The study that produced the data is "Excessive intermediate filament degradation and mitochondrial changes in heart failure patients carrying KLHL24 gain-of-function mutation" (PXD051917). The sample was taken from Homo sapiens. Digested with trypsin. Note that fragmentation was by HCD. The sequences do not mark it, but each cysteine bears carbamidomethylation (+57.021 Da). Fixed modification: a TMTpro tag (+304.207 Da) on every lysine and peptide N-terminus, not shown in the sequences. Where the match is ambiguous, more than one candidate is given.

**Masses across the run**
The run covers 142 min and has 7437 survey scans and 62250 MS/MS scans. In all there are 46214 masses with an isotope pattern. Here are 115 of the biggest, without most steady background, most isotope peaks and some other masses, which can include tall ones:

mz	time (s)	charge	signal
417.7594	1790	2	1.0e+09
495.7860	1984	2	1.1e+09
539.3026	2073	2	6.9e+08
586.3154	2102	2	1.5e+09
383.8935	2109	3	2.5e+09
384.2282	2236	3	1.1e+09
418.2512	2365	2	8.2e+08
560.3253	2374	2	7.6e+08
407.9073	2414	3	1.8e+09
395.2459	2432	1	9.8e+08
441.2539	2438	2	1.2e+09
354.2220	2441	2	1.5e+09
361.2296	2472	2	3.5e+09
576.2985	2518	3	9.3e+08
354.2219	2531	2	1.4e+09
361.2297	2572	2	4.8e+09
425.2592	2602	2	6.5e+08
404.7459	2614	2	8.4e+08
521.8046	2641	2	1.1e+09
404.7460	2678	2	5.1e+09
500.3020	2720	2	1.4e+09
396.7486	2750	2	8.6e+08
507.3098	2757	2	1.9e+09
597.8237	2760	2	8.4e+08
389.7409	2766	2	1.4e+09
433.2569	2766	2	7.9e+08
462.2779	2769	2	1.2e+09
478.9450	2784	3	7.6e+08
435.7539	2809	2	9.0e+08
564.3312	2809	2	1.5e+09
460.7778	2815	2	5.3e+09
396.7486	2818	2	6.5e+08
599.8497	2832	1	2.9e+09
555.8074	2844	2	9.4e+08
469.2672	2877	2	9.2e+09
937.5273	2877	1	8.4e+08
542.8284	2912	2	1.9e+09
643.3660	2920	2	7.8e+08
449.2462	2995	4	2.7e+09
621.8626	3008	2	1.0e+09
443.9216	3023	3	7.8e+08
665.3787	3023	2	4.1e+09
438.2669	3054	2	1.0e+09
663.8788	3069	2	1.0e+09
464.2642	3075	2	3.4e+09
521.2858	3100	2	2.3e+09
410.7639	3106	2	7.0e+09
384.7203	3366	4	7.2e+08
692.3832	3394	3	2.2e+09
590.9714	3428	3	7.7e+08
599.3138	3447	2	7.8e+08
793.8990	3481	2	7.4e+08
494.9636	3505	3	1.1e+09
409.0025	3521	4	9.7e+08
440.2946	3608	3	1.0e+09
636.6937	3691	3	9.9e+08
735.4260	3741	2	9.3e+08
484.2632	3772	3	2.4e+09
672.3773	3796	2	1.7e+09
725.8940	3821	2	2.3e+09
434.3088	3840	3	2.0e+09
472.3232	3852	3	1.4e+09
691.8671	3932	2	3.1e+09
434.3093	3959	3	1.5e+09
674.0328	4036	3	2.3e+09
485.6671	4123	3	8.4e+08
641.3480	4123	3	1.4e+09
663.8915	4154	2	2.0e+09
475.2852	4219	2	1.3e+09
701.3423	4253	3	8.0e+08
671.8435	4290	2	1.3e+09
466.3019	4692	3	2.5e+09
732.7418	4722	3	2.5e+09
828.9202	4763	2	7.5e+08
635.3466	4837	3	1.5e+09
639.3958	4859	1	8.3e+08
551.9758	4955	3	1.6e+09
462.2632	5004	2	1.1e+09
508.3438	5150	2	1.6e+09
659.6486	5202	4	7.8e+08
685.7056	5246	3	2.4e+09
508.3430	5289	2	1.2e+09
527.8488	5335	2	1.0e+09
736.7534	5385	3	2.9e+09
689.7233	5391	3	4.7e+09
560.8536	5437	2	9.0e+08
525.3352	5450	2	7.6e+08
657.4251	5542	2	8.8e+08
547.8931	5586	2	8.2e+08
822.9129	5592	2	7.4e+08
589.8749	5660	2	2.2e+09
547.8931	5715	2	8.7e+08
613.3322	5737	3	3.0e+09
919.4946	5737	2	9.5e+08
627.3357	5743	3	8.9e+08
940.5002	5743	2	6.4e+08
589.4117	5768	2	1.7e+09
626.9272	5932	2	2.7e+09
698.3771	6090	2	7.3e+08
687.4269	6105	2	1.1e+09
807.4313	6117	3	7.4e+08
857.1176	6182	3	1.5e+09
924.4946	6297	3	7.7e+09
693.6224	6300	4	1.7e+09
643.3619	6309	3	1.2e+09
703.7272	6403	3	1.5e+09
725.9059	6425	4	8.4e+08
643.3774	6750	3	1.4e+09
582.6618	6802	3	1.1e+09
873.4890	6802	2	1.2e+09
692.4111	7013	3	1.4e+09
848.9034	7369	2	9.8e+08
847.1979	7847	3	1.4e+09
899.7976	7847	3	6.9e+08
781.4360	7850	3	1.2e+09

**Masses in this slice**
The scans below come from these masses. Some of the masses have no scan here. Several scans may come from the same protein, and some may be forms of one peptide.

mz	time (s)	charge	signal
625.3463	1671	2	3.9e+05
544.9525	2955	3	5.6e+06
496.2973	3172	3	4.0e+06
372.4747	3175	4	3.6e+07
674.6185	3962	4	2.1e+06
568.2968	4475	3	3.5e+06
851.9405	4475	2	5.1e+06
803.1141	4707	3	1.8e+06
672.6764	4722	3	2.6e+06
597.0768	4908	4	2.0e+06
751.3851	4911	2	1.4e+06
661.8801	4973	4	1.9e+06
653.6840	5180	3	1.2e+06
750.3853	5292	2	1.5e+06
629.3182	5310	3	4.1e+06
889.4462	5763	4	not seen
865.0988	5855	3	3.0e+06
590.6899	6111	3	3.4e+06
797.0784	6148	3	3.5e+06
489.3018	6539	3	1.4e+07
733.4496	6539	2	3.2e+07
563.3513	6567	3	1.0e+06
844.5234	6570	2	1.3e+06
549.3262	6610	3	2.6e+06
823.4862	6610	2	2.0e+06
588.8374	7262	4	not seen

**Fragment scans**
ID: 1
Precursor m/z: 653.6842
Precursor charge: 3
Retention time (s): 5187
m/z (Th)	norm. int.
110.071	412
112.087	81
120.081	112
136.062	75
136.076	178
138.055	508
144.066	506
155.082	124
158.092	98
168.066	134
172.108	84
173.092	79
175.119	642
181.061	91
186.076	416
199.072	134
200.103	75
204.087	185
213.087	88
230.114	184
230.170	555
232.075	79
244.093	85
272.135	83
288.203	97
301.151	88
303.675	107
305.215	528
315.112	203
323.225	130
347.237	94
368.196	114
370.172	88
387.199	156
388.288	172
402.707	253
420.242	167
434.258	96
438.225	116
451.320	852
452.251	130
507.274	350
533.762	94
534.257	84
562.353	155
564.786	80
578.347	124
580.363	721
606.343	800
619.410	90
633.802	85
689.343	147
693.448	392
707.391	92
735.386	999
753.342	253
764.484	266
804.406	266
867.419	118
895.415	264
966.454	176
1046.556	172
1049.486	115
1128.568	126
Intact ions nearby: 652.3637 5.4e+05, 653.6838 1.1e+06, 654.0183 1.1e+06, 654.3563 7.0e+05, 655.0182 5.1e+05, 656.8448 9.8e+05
Peptide call: DSVECATQALEK (confidence 99%)
Protein: Dynein light chain 1, cytoplasmic (DYNLL1, P63167)
Interpreted peaks: 301.151 ATQ internal, 305.215 whole tag, 420.242 b_1, 451.320 y_1, 507.274 b_2, 562.353 y_2-H2O, 578.347 a_3, 580.363 y_2, 606.343 b_3, 693.448 y_3, 707.391 a_4, 735.386 b_4, 764.484 y_4, 867.419 a_5, 895.415 b_5, 966.454 b_6, 1049.486 b_7-H2O

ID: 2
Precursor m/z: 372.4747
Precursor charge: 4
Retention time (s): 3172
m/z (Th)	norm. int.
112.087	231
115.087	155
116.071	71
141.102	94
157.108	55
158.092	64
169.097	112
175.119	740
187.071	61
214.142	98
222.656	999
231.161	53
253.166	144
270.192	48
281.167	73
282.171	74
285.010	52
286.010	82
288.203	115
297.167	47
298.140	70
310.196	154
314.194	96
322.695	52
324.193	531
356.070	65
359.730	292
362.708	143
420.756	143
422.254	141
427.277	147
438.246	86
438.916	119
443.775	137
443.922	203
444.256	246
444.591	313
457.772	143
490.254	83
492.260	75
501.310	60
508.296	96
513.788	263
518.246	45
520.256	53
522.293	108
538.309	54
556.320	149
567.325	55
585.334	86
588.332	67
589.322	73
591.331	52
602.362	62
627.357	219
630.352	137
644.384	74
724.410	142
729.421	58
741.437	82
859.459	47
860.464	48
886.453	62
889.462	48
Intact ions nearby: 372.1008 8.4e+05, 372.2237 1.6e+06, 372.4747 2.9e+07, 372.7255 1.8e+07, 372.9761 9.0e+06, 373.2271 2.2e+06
Peptide call: RGEVPAELRR (confidence 99%)
Protein: NSFL1 cofactor p47 (NSFL1C, Q9UNZ2)
Interpreted peaks: 112.087 immonium R-NH3, 141.102 PA-CO internal, 157.108 y_1-H2O, 158.092 y_1-NH3, 169.097 PA internal, 175.119 y_1, 187.071 GE internal, 214.142 y_3-NH3 2+, 222.656 y_3 2+, 231.161 b_1 2+, 270.192 LR internal, 298.140 PAE internal, 314.194 y_2-NH3, 322.695 y_5 2+, 324.193 b_3 2+, 362.708 y_6-NH3 2+, 420.756 y_7 2+, 422.254 b_5 2+, 427.277 y_3-NH3, 457.772 b_6 2+, 501.310 b_2-NH3, 513.788 y_9 2+, 522.293 b_7 2+, 556.320 y_4-NH3, 567.325 PAELR internal, 627.357 y_5-NH3, 630.352 b_3-NH3, 644.384 y_5, 724.410 y_6-NH3, 729.421 b_4-NH3, 741.437 y_6

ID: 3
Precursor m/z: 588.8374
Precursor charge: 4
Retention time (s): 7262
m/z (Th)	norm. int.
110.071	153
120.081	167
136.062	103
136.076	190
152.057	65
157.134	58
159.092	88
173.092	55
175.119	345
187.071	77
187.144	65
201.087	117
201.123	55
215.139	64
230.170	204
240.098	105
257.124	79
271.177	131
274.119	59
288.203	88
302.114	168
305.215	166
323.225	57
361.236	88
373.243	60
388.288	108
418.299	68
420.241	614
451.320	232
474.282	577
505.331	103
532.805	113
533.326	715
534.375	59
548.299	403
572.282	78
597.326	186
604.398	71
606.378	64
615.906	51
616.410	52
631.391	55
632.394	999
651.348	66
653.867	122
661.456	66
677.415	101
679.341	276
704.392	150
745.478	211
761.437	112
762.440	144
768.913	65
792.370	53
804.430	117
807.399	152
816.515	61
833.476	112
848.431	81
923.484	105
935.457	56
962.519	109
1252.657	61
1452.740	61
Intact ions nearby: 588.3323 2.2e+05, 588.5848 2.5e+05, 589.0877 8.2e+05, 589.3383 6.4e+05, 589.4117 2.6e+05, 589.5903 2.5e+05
Peptide call: DIVIAETLEDLDRNK (confidence 99%)
Protein: Reticulocalbin-3 (RCN3, Q96D15)
Interpreted peaks: 305.215 whole tag, 361.236 y_3 2+, 420.241 b_1, 451.320 y_1, 505.331 a_2, 532.805 y_6 2+, 533.326 b_2, 597.326 y_7 2+, 604.398 a_3, 632.394 b_3, 653.867 y_8 2+, 704.392 y_9 2+, 745.478 b_4, 768.913 y_10 2+, 804.430 y_11 2+, 816.515 b_5

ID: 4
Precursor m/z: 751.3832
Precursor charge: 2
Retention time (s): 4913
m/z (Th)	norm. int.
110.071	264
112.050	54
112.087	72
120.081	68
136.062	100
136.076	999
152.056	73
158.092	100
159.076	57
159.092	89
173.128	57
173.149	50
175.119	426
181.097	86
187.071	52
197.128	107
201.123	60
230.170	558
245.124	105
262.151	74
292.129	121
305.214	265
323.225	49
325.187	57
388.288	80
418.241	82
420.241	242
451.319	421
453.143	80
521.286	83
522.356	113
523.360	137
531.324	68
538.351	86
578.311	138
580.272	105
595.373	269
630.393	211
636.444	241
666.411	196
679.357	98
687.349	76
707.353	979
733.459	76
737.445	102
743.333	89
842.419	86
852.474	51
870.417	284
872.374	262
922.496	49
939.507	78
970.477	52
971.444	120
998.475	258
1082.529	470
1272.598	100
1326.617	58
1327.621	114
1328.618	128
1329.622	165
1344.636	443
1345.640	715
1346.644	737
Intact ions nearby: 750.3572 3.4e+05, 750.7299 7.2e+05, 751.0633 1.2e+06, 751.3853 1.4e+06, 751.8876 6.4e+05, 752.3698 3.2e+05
Peptide call: DCYEVLGVSR (confidence 99%)
Protein: DnaJ homolog subfamily C member 25 (DNAJC25, Q9H1X3)
Interpreted peaks: 112.087 immonium R-NH3, 136.076 immonium Y, 158.092 y_1-NH3, 175.119 y_1, 245.124 y_2-NH3, 262.151 y_2, 305.214 whole tag, 418.241 y_4, 420.241 b_1, 453.143 CYE internal, 531.324 y_5, 580.272 b_2, 630.393 y_6, 743.333 b_3, 872.374 b_4, 922.496 y_8, 971.444 b_5, 1082.529 y_9

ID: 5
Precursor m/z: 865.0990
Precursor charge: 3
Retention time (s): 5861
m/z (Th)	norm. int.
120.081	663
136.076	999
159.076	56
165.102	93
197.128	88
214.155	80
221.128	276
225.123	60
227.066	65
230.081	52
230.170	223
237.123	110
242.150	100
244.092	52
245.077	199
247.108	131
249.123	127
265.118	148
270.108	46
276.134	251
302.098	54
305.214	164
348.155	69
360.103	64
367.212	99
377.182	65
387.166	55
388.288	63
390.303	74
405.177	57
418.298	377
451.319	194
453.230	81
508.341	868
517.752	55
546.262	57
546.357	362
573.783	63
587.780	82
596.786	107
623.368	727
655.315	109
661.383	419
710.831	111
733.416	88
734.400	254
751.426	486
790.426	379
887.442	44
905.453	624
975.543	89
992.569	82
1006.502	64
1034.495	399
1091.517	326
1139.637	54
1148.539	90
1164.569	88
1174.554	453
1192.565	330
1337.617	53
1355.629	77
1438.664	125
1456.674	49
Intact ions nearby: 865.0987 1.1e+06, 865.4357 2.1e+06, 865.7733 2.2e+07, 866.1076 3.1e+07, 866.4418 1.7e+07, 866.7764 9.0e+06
Peptide call: EENIDQPGYCYLSPDGK (confidence 55%)
Protein: Doublecortin domain-containing protein 1 (DCDC1, M0R2J8), if the peptide is right
Interpreted peaks: 136.076 immonium Y, 270.108 PDG internal, 305.214 whole tag, 451.319 y_1, 508.341 y_2, 623.368 y_3, 790.426 b_4, 887.442 b_5-H2O, 905.453 b_5

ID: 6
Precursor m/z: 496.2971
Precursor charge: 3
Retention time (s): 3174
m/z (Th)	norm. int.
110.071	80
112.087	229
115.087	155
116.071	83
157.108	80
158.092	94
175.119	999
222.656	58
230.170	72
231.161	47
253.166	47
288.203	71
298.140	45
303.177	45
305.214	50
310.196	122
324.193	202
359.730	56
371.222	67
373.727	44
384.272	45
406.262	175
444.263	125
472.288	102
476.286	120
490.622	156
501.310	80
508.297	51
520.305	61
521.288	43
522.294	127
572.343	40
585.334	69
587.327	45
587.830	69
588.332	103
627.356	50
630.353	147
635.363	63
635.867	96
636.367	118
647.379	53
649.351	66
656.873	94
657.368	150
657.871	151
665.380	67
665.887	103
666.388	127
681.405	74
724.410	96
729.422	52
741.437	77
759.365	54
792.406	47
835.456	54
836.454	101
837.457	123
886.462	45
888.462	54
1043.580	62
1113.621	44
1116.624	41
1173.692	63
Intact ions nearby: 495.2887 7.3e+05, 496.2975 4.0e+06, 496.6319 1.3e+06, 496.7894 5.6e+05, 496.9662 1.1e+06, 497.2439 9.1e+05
The same neutral mass as scan 2, in a different charge state and at about the same time. Shared peaks include that scan's b_1 2+, b_3 2+, b_7 2+, y_1, y_3 2+ and y_6.
Peptide call: RGEVPAELRR (confidence 99%)
Protein: NSFL1 cofactor p47 (NSFL1C, Q9UNZ2)
Interpreted peaks: 112.087 immonium R-NH3, 157.108 y_1-H2O, 158.092 y_1-NH3, 175.119 y_1, 222.656 y_3 2+, 231.161 b_1 2+, 298.140 PAE internal, 305.214 whole tag, 324.193 b_3 2+, 371.222 y_6 2+, 373.727 b_4 2+, 490.622 prec-NH3 3+, 501.310 b_2-NH3, 522.294 b_7 2+, 627.356 y_5-NH3, 630.353 b_3-NH3, 647.379 b_3, 724.410 y_6-NH3, 729.422 b_4-NH3, 741.437 y_6, 1043.580 b_7

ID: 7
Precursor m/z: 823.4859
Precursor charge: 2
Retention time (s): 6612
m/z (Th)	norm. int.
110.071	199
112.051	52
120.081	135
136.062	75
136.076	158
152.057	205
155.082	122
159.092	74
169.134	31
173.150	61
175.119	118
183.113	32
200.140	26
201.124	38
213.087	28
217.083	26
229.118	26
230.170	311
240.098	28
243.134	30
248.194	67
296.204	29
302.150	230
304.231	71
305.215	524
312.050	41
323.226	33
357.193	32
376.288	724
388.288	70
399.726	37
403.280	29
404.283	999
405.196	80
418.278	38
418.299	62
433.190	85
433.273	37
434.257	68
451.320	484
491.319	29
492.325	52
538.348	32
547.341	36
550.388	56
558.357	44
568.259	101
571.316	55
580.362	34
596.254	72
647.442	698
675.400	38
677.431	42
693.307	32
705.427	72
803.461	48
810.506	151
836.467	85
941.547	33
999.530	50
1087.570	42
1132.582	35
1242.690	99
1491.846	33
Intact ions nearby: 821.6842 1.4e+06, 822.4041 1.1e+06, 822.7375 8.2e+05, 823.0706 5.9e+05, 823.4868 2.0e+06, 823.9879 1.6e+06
Peptide call: VPGFMYPVK (confidence 99%)
Protein: ATP-dependent RNA helicase DHX30 (DHX30, Q7L2E3)
Interpreted peaks: 120.081 immonium F, 136.076 immonium Y, 155.082 PG internal, 302.150 PGF internal, 305.215 whole tag, 376.288 a_1, 404.283 b_1, 433.190 PGFM internal, 451.320 y_1, 550.388 y_2, 558.357 b_3, 596.254 PGFMY internal, 647.442 y_3, 677.431 a_4, 693.307 PGFMYP internal, 705.427 b_4, 810.506 y_4, 836.467 b_5, 941.547 y_5, 999.530 b_6, 1242.690 y_8

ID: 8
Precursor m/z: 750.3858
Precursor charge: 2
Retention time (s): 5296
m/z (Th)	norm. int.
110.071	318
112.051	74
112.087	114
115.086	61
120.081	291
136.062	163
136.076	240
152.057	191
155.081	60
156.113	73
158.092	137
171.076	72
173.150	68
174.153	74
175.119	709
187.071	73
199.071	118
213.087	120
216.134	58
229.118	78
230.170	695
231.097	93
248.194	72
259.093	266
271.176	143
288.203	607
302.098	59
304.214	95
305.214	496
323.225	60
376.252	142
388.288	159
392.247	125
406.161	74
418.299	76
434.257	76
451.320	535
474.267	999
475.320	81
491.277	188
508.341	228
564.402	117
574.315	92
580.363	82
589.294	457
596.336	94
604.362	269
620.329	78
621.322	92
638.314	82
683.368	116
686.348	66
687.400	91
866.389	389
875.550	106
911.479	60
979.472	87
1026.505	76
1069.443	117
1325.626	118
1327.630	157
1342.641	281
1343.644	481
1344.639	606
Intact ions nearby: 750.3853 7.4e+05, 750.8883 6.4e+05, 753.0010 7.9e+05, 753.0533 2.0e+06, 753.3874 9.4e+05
Peptide call: SGFSLDN[Deamidated]GELR (confidence 99%)
Protein: NSFL1 cofactor p47 (NSFL1C, Q9UNZ2)
Interpreted peaks: 112.087 immonium R-NH3, 120.081 immonium F, 158.092 y_1-NH3, 175.119 y_1, 271.176 y_2-NH3, 288.203 y_2, 302.098 N[Deamidated]GE internal, 305.214 whole tag, 392.247 b_1, 474.267 y_4, 589.294 y_5, 596.336 b_3, 683.368 b_4, 911.479 b_6, 1026.505 b_7

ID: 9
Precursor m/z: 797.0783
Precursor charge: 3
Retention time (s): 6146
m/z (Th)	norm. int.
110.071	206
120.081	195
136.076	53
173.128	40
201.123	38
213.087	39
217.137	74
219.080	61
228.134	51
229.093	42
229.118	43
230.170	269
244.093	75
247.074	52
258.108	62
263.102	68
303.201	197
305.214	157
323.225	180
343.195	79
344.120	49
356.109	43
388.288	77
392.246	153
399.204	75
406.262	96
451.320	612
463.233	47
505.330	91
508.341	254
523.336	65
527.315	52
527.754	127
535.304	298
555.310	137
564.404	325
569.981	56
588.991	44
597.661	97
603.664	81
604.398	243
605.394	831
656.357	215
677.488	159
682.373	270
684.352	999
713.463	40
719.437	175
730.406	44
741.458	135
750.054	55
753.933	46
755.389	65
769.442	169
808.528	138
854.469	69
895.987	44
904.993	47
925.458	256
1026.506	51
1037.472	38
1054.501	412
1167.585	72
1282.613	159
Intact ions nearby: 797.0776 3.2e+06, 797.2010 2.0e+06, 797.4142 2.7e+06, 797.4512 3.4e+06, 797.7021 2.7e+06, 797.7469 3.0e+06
Peptide call: TEFDQEIDMGSLNPGK (confidence 99%)
Protein: Hexokinase-2 (HK2, P52789)
Interpreted peaks: 120.081 immonium F, 173.128 SL-CO internal, 201.123 SL internal, 219.080 DM-CO internal, 228.134 LN internal, 229.118 ID internal, 244.093 DQ internal, 247.074 DM internal, 258.108 QE internal, 263.102 FD internal, 303.201 y_3 2+, 305.214 whole tag, 406.262 b_1, 451.320 y_1, 508.341 y_2, 535.304 b_2, 605.394 y_3, 682.373 b_3, 719.437 y_4, 925.458 b_5, 1026.506 a_6, 1037.472 b_6-NH3, 1054.501 b_6, 1167.585 b_7, 1282.613 b_8

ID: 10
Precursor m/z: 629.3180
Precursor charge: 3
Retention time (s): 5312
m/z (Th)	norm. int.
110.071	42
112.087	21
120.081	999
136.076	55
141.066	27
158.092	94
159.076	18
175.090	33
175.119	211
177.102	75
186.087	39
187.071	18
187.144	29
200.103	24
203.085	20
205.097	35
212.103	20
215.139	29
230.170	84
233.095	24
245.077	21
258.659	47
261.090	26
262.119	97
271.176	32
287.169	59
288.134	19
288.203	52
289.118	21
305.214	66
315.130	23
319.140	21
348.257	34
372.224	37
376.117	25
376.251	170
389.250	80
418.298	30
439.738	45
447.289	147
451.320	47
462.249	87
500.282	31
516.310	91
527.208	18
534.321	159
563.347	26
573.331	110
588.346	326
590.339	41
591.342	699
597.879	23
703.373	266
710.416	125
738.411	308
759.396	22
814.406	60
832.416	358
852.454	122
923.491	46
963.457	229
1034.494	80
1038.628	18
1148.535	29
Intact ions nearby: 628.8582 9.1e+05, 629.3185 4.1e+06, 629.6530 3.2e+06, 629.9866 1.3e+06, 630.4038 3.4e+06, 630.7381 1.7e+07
Peptide call: AASGFNAMEDAQTLR (confidence 99%)
Protein: Annexin A4 (ANXA4, P09525)
Interpreted peaks: 112.087 immonium R-NH3, 120.081 immonium F, 141.066 AS-H2O internal, 158.092 y_1-NH3, 159.076 AS internal, 175.090 AM-CO internal, 175.119 y_1, 177.102 GF-CO internal, 186.087 NA internal, 187.071 DA internal, 187.144 TL-CO internal, 200.103 AQ internal, 203.085 AM internal, 205.097 GF internal, 215.139 TL internal, 233.095 ME-CO internal, 245.077 ED internal, 261.090 ME internal, 262.119 FN internal, 271.176 y_2-NH3, 288.203 y_2, 305.214 whole tag, 315.130 DAQ internal, 319.140 GFN internal, 348.257 a_1, 372.224 y_3-NH3, 376.117 MED internal, 376.251 b_1, 389.250 y_3, 447.289 b_2, 500.282 y_4-NH3, 516.310 b_3-H2O, 534.321 b_3, 563.347 a_4, 573.331 b_4-H2O, 588.346 y_5, 591.342 b_4, 703.373 y_6, 710.416 a_5, 738.411 b_5, 814.406 y_7-H2O, 832.416 y_7, 852.454 b_6, 923.491 b_7, 963.457 y_8, 1034.494 y_9, 1148.535 y_10

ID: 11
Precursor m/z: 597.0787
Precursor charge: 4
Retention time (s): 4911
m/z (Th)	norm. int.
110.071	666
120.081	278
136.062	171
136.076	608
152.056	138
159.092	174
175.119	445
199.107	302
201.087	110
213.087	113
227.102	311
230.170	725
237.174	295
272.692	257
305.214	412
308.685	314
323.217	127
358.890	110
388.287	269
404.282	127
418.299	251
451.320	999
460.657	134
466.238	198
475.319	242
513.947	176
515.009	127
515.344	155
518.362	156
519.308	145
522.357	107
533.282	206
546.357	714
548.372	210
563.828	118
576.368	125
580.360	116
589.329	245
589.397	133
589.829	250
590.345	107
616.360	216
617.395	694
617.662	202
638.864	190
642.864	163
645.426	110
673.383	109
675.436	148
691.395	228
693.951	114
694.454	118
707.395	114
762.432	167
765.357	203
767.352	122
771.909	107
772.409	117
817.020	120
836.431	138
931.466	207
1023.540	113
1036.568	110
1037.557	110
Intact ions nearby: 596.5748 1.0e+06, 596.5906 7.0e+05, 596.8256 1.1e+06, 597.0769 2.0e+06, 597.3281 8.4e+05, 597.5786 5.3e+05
Peptide call: LGAAPEEESAYVAGEKR (confidence 99%)
Protein: NSFL1 cofactor p47 (NSFL1C, Q9UNZ2)
Interpreted peaks: 136.076 immonium Y, 175.119 y_1, 305.214 whole tag, 418.299 b_1, 475.319 b_2, 518.362 a_3, 546.357 b_3, 563.828 y_7 2+, 589.397 a_4, 590.345 y_8-H2O 2+, 617.395 b_4, 642.864 y_9 2+, 771.909 y_11 2+, 772.409 y_11 2+ M+1, 836.431 y_12 2+

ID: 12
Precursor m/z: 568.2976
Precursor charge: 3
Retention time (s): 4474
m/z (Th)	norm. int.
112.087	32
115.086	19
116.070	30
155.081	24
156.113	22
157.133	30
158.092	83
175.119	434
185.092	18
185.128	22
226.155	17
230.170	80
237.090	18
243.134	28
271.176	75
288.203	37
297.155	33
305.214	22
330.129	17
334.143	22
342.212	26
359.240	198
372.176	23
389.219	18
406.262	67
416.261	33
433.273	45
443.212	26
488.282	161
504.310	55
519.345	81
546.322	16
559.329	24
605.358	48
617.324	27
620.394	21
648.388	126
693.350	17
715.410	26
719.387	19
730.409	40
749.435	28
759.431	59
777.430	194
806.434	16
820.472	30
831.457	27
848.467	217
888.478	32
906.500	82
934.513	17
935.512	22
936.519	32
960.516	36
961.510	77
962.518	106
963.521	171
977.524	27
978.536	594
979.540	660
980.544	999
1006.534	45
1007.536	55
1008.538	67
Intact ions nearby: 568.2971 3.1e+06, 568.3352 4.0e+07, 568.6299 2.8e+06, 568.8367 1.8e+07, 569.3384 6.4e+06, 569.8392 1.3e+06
Peptide call: QATPGVPAQQSPSM (confidence 90%)
Protein: Lysine-specific histone demethylase 1A (KDM1A, O60341)
Interpreted peaks: 237.090 y_2, 305.214 whole tag, 334.143 y_3, 433.273 b_1, 504.310 b_2, 605.358 b_3, 759.431 b_5

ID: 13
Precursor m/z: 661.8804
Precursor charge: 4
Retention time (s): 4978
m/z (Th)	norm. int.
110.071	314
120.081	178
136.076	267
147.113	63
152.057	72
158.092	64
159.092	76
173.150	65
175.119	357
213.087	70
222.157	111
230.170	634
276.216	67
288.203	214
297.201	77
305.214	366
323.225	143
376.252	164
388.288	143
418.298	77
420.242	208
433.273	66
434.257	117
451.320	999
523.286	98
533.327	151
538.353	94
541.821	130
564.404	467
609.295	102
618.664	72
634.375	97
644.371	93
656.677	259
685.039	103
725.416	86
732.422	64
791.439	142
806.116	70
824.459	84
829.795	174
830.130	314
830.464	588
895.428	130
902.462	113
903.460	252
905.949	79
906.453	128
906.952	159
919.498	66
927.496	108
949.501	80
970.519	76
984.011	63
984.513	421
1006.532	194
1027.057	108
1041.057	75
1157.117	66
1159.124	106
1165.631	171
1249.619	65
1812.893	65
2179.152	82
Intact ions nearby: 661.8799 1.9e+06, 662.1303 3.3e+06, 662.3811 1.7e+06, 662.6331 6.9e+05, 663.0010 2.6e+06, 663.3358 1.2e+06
Peptide call: SKEEIRDEEENIIK (confidence 90%)
Protein: DnaJ homolog subfamily C member 25 (DNAJC25, Q9H1X3)
Interpreted peaks: 305.214 whole tag, 451.320 y_1, 541.821 b_4 2+, 564.404 y_2, 618.664 b_10 3+, 656.677 b_11 3+, 725.416 b_7-NH3 2+, 902.462 y_12-NH3 2+, 927.496 b_10 2+, 984.513 b_11 2+, 1041.057 b_12 2+

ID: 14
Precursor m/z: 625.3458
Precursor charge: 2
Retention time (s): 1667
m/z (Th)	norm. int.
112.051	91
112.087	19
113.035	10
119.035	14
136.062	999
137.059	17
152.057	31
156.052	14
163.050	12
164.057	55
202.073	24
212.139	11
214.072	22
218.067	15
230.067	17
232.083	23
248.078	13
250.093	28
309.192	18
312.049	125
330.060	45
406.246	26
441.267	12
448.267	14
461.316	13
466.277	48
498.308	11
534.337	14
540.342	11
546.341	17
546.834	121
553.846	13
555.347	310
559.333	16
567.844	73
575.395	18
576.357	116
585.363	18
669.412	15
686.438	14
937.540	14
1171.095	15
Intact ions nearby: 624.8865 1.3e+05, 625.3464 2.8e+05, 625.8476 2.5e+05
Peptide call: unidentified

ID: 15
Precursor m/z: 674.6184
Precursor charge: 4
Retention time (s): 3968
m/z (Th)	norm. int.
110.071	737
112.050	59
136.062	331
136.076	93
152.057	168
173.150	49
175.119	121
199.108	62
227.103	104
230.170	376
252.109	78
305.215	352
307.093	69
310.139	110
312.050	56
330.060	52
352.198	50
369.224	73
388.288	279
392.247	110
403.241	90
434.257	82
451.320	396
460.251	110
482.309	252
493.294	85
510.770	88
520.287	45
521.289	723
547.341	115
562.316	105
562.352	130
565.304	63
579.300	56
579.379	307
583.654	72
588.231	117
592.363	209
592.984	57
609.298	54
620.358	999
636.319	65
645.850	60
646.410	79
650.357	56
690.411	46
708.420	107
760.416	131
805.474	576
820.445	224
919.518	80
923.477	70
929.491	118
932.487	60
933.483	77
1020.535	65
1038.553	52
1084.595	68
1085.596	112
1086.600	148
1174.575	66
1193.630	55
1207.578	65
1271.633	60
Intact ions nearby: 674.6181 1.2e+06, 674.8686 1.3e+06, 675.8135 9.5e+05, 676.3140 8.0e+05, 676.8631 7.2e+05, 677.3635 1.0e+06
Peptide call: SEVPPDYDKHNPEQK (confidence 99%)
Protein: Cyclin-Y (CCNY, Q8ND76)
Interpreted peaks: 110.071 immonium H, 136.076 immonium Y, 199.108 PE-CO internal, 227.103 PE internal, 252.109 HN internal, 305.215 whole tag, 310.139 PPD internal, 392.247 b_1, 403.241 y_4 2+, 451.320 y_1, 493.294 a_2, 521.289 b_2, 562.352 y_2-NH3, 579.379 y_2, 588.231 PPDYD internal, 592.363 a_3, 592.984 b_10 3+, 620.358 b_3, 690.411 y_3-H2O, 708.420 y_3, 805.474 y_4, 820.445 b_9 2+, 919.518 y_5, 923.477 PDYDK internal, 929.491 b_6, 1020.535 PPDYDK internal, 1038.553 y_12 2+, 1207.578 b_8

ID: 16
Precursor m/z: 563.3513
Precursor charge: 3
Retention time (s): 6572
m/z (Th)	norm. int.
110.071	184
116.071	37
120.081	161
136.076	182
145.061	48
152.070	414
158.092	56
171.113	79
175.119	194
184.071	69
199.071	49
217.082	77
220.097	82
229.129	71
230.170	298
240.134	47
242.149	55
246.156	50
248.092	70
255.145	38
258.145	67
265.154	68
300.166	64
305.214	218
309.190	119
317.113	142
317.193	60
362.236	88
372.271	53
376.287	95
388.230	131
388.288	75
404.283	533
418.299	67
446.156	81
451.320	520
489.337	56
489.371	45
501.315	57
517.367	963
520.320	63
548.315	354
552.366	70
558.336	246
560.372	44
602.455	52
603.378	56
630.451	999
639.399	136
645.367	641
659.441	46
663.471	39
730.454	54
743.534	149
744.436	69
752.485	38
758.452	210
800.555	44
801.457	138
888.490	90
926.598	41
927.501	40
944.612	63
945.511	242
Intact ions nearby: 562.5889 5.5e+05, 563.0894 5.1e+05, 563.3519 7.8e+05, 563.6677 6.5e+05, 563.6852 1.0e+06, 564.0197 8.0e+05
Peptide call: VIIIGSGVSGLAAAR (confidence 99%)
Protein: Lysine-specific histone demethylase 1A (KDM1A, O60341)
Interpreted peaks: 145.061 GS internal, 158.092 y_1-NH3, 171.113 IG internal, 175.119 y_1, 229.129 y_2-NH3, 240.134 IGS-H2O internal, 242.149 GLA internal, 246.156 y_2, 258.145 IGS internal, 300.166 y_3-NH3, 305.214 whole tag, 317.193 y_3, 376.287 a_1, 388.230 y_4, 404.283 b_1, 489.371 a_2, 501.315 y_5, 517.367 b_2, 558.336 y_6, 602.455 a_3, 630.451 b_3, 645.367 y_7, 743.534 b_4, 744.436 y_8, 800.555 b_5, 801.457 y_9, 888.490 y_10, 926.598 b_7-H2O, 927.501 y_11-H2O, 944.612 b_7, 945.511 y_11

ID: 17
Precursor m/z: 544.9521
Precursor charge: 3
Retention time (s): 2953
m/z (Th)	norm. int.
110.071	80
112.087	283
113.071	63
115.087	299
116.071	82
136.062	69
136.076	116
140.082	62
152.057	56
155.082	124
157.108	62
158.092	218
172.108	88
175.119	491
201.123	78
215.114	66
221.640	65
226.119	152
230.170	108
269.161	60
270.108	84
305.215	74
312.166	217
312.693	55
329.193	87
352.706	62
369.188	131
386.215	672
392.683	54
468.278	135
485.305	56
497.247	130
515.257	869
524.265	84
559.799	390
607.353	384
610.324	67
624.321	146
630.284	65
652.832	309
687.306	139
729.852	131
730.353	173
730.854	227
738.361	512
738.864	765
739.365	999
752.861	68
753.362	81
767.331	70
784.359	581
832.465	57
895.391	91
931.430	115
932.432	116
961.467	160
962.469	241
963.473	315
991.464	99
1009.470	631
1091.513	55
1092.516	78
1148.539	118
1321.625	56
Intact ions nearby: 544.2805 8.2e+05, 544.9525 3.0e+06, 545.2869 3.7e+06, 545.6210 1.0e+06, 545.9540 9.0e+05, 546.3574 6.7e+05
Peptide call: YRPQPGDEGPGR (confidence 99%)
Protein: DnaJ homolog subfamily C member 25 (DNAJC25, Q9H1X3)
Interpreted peaks: 112.087 immonium R-NH3, 136.076 immonium Y, 155.082 PG internal, 157.108 y_1-H2O, 158.092 y_1-NH3, 175.119 y_1, 215.114 y_2-NH3, 226.119 PQ internal, 270.108 PGD internal, 305.215 whole tag, 312.166 y_3-NH3, 312.693 b_2 2+, 329.193 y_3, 352.706 b_3-NH3 2+, 369.188 y_4-NH3, 386.215 y_4, 392.683 y_8 2+, 468.278 b_1, 497.247 y_5-H2O, 515.257 y_5, 559.799 b_7 2+, 607.353 b_2-NH3, 624.321 b_8 2+, 630.284 y_6, 652.832 b_9 2+, 687.306 y_7, 767.331 y_8-NH3, 784.359 y_8, 832.465 b_4-NH3, 895.391 y_9-NH3, 991.464 y_10-H2O, 1009.470 y_10, 1148.539 y_11-NH3

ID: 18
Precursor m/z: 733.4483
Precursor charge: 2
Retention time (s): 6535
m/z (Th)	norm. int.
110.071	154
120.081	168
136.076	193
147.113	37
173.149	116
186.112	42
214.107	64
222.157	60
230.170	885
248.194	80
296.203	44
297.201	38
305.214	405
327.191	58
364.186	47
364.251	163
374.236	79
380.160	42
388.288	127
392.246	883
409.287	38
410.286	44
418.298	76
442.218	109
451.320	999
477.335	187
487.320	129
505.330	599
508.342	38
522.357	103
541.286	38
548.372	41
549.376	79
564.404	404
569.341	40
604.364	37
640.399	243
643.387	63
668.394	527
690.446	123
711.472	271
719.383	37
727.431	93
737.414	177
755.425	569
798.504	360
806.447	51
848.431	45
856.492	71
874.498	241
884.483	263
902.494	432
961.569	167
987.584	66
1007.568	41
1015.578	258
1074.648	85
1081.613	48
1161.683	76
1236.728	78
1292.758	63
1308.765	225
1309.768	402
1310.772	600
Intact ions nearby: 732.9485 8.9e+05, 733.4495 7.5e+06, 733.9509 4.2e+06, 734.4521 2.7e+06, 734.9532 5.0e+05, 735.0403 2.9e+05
Peptide call: SLYSFIK (confidence 99%)
Protein: Annexin A4 (ANXA4, P09525)
Interpreted peaks: 120.081 immonium F, 136.076 immonium Y, 305.214 whole tag, 364.186 LYS internal, 364.251 a_1, 392.246 b_1, 451.320 y_1, 477.335 a_2, 487.320 b_2-H2O, 505.330 b_2, 564.404 y_2, 640.399 a_3, 668.394 b_3, 711.472 y_3, 727.431 a_4, 737.414 b_4-H2O, 755.425 b_4, 798.504 y_4, 874.498 a_5, 884.483 b_5-H2O, 902.494 b_5, 961.569 y_5, 987.584 a_6, 1015.578 b_6, 1074.648 y_6

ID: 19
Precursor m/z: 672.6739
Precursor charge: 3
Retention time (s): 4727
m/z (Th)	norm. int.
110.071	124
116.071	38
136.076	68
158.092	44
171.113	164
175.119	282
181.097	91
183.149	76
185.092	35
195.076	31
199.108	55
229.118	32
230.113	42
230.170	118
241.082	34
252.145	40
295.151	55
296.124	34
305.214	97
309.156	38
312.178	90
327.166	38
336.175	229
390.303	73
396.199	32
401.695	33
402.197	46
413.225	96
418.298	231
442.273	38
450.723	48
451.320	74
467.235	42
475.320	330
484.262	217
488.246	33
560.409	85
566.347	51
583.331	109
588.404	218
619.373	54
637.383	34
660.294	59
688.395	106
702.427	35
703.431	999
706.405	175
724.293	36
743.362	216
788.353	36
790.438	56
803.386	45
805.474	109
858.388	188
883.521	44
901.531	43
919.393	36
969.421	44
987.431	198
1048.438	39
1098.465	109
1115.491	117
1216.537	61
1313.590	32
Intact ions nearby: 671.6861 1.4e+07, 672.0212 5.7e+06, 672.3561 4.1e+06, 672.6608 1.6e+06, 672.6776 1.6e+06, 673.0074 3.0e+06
Peptide call: LGLDPTQEDCVATHR (confidence 99%)
Protein: Hexokinase-2 (HK2, P52789)
Interpreted peaks: 110.071 immonium H, 158.092 y_1-NH3, 171.113 GL internal, 175.119 y_1, 181.097 PT-H2O internal, 199.108 PT internal, 229.118 LD internal, 230.113 TQ internal, 295.151 y_2-NH3, 305.214 whole tag, 309.156 PTQ-H2O internal, 312.178 y_2, 327.166 PTQ internal, 390.303 a_1, 396.199 y_3-NH3, 413.225 y_3, 418.298 b_1, 467.235 y_4-NH3, 475.320 b_2, 484.262 y_4, 560.409 a_3, 583.331 y_5, 588.404 b_3, 703.431 b_4, 743.362 y_6, 858.388 y_7, 883.521 b_6-H2O, 901.531 b_6, 969.421 y_8-H2O, 987.431 y_8, 1098.465 y_9-NH3, 1115.491 y_9, 1216.537 y_10, 1313.590 y_11

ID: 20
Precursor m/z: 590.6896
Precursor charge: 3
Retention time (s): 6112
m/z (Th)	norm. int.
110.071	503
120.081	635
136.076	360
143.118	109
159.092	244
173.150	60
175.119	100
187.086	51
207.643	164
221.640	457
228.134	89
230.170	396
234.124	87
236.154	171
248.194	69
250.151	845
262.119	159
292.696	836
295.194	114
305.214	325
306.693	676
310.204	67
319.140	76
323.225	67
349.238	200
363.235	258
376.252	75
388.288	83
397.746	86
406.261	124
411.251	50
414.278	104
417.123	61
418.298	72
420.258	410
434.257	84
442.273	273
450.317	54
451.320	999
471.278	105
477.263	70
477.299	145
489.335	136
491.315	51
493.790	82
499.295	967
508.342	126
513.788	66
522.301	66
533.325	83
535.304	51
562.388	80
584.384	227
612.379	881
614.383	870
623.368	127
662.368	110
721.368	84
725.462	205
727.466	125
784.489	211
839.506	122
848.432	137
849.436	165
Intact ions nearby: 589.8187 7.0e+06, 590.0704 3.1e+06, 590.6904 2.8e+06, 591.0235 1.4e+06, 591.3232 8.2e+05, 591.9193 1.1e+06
Peptide call: HGLINFGIYK (confidence 99%)
Protein: Lysine-specific histone demethylase 1A (KDM1A, O60341)
Interpreted peaks: 110.071 immonium H, 120.081 immonium F, 136.076 immonium Y, 221.640 b_1 2+, 228.134 IN internal, 234.124 NF-CO internal, 250.151 b_2 2+, 262.119 NF internal, 305.214 whole tag, 306.693 b_3 2+, 319.140 NFG internal, 363.235 b_4 2+, 411.251 b_5-H2O 2+, 414.278 a_1, 420.258 b_5 2+, 442.273 b_1, 451.320 y_1, 493.790 b_6 2+, 499.295 b_2, 513.788 b_7-NH3 2+, 522.301 b_7 2+, 584.384 a_3, 612.379 b_3, 614.383 y_2, 725.462 b_4, 727.466 y_3, 784.489 y_4, 839.506 b_5

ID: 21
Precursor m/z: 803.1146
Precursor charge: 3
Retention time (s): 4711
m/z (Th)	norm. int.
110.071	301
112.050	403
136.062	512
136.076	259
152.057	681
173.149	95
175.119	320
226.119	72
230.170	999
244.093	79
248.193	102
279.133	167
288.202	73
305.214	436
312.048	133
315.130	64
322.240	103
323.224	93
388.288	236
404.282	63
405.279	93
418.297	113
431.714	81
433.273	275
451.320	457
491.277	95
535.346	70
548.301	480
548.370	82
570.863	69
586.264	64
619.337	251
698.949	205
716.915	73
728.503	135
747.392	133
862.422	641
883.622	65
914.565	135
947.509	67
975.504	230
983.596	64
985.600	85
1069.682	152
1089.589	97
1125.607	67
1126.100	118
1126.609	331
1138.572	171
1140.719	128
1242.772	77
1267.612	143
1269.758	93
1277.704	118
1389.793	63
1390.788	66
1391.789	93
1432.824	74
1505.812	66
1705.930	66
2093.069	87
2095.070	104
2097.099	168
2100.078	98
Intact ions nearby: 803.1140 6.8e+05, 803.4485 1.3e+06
Peptide call: QDAQDLYEAGEKK (confidence 99%)
Protein: Annexin A4 (ANXA4, P09525)
Interpreted peaks: 136.076 immonium Y, 305.214 whole tag, 315.130 DAQ internal, 405.279 a_1, 433.273 b_1, 451.320 y_1, 535.346 y_4 2+, 548.301 b_2, 570.863 y_5 2+, 619.337 b_3, 716.915 y_7 2+, 747.392 b_4, 862.422 b_5, 883.622 y_2, 947.509 a_6, 975.504 b_6, 1069.682 y_4, 1138.572 b_7, 1140.719 y_5, 1267.612 b_8, 1269.758 y_6, 1432.824 y_7

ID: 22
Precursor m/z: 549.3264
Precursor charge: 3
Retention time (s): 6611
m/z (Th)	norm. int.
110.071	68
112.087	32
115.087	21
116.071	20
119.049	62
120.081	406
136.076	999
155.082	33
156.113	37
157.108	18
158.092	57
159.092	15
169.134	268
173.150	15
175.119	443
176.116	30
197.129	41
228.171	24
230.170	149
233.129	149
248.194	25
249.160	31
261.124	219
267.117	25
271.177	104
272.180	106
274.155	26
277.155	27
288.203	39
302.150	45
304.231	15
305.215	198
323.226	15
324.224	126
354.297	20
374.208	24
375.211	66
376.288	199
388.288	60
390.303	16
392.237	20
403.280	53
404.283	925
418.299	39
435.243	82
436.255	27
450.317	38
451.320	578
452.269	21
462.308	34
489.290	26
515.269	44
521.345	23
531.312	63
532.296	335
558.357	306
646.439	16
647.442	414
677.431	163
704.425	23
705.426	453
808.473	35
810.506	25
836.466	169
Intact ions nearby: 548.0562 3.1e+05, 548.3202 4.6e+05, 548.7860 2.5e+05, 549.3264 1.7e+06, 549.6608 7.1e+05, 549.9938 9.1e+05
Same neutral mass as scan 7, in a different charge state and at about the same time. Recurring here: scan 7's b_1, b_3, b_4, b_5, y_1, y_3 and y_4.
Peptide call: VPGFMYPVK (confidence 95%)
Protein: ATP-dependent RNA helicase DHX30 (DHX30, Q7L2E3)
Interpreted peaks: 120.081 immonium F, 136.076 immonium Y, 155.082 PG internal, 169.134 PV-CO internal, 197.129 PV internal, 233.129 YP-CO internal, 261.124 YP internal, 302.150 PGF internal, 305.215 whole tag, 324.224 y_3 2+, 376.288 a_1, 404.283 b_1, 451.320 y_1, 558.357 b_3, 647.442 y_3, 677.431 a_4, 705.426 b_4, 808.473 a_5, 810.506 y_4, 836.466 b_5

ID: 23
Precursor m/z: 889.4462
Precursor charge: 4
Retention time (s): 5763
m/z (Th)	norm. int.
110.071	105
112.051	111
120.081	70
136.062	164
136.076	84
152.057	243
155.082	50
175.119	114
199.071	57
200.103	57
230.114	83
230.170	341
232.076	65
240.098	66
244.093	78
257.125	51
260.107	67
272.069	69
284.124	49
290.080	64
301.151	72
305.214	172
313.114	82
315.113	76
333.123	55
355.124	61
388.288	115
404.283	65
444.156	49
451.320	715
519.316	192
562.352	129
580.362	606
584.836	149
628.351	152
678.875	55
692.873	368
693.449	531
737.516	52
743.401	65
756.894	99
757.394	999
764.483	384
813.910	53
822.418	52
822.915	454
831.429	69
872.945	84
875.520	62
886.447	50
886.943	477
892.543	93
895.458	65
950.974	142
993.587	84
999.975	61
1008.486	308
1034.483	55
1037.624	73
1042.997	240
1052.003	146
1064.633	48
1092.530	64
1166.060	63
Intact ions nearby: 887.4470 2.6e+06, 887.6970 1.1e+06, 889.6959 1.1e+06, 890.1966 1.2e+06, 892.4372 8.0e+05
Relative to scan 1, the neutral mass is about 1595.72 Da heavier. The peaks in common include scan 1's y_1, y_2, y_3 and y_4.
Peptide call: KNADMSEEMQQDSVECATQALEK (confidence 99%)
Protein: Dynein light chain 1, cytoplasmic (DYNLL1, P63167)
Interpreted peaks: 200.103 QA internal, 230.114 TQ internal, 232.076 CA internal, 244.093 QD internal, 257.125 QQ internal, 260.107 MQ internal, 272.069 EC-H2O internal, 290.080 EC internal, 301.151 ATQ internal, 305.214 whole tag, 315.113 CAT-H2O internal, 333.123 CAT internal, 451.320 y_1, 519.316 b_4 2+, 562.352 y_2-H2O, 580.362 y_2, 584.836 b_5 2+, 628.351 b_6 2+, 692.873 b_7 2+, 693.449 y_3, 737.516 b_1, 757.394 b_8 2+, 764.483 y_4, 813.910 b_9-H2O 2+, 822.915 b_9 2+, 875.520 y_5-NH3, 886.943 b_10 2+, 892.543 y_5, 950.974 b_11 2+, 993.587 y_6, 999.975 b_12-NH3 2+, 1008.486 b_12 2+, 1037.624 b_4, 1042.997 b_13-H2O 2+, 1052.003 b_13 2+, 1064.633 y_7, 1092.530 b_14-H2O 2+, 1166.060 b_15 2+

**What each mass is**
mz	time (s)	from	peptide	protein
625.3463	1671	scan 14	unknown	-
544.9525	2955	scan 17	YRPQPGDEGPGR	DNAJC25
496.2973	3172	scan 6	RGEVPAELRR	NSFL1C
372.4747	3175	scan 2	RGEVPAELRR	NSFL1C
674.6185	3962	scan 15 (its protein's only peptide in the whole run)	SEVPPDYDKHNPEQK	CCNY (rests on one peptide)
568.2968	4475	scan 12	QATPGVPAQQSPSM	KDM1A
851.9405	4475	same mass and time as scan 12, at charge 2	QATPGVPAQQSPSM	KDM1A
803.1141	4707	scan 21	QDAQDLYEAGEKK	ANXA4
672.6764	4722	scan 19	LGLDPTQEDCVATHR	HK2
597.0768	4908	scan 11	LGAAPEEESAYVAGEKR	NSFL1C
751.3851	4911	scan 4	DCYEVLGVSR	DNAJC25
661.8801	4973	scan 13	SKEEIRDEEENIIK	DNAJC25
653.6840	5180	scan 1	DSVECATQALEK	DYNLL1
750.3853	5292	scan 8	SGFSLDN[Deamidated]GELR	NSFL1C
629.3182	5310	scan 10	AASGFNAMEDAQTLR	ANXA4
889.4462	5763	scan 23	KNADMSEEMQQDSVECATQALEK	DYNLL1
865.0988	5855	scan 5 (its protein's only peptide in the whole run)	EENIDQPGYCYLSPDGK (uncertain)	DCDC1, if the peptide is right (rests on one peptide)
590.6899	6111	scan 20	HGLINFGIYK	KDM1A
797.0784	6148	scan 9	TEFDQEIDMGSLNPGK	HK2
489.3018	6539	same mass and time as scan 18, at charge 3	SLYSFIK	ANXA4
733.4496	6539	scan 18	SLYSFIK	ANXA4
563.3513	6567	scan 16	VIIIGSGVSGLAAAR	KDM1A
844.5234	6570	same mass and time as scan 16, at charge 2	VIIIGSGVSGLAAAR	KDM1A
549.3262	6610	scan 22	VPGFMYPVK	DHX30
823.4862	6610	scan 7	VPGFMYPVK	DHX30
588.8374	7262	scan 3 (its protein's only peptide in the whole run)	DIVIAETLEDLDRNK	RCN3 (rests on one peptide)

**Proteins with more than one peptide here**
- Scans 1 and 23: 2 peptides of Dynein light chain 1, cytoplasmic (DYNLL1, P63167). These scans cover residues 9-31 of its 89 residues.
- Scans 2, 6, 8 and 11: 3 peptides of NSFL1 cofactor p47 (NSFL1C, Q9UNZ2). These scans cover residues 157-173, 189-199 and 215-224 of its 370 residues.
- Scans 4, 13 and 17: 3 peptides of DnaJ homolog subfamily C member 25 (DNAJC25, Q9H1X3). These scans cover residues 49-58, 81-92 and 210-223 of its 360 residues.
- Scans 9 and 19: 2 peptides of Hexokinase-2 (HK2, P52789). These scans cover residues 275-290 and 359-373 of its 917 residues.
- Scans 10, 18 and 21: 3 peptides of Annexin A4 (ANXA4, P09525). These scans cover residues 10-24, 173-185 and 294-300 of its 319 residues.
- Scans 12, 16 and 20: 3 peptides of Lysine-specific histone demethylase 1A (KDM1A, O60341). These scans cover residues 259-268, 281-295 and 839-852 of its 852 residues.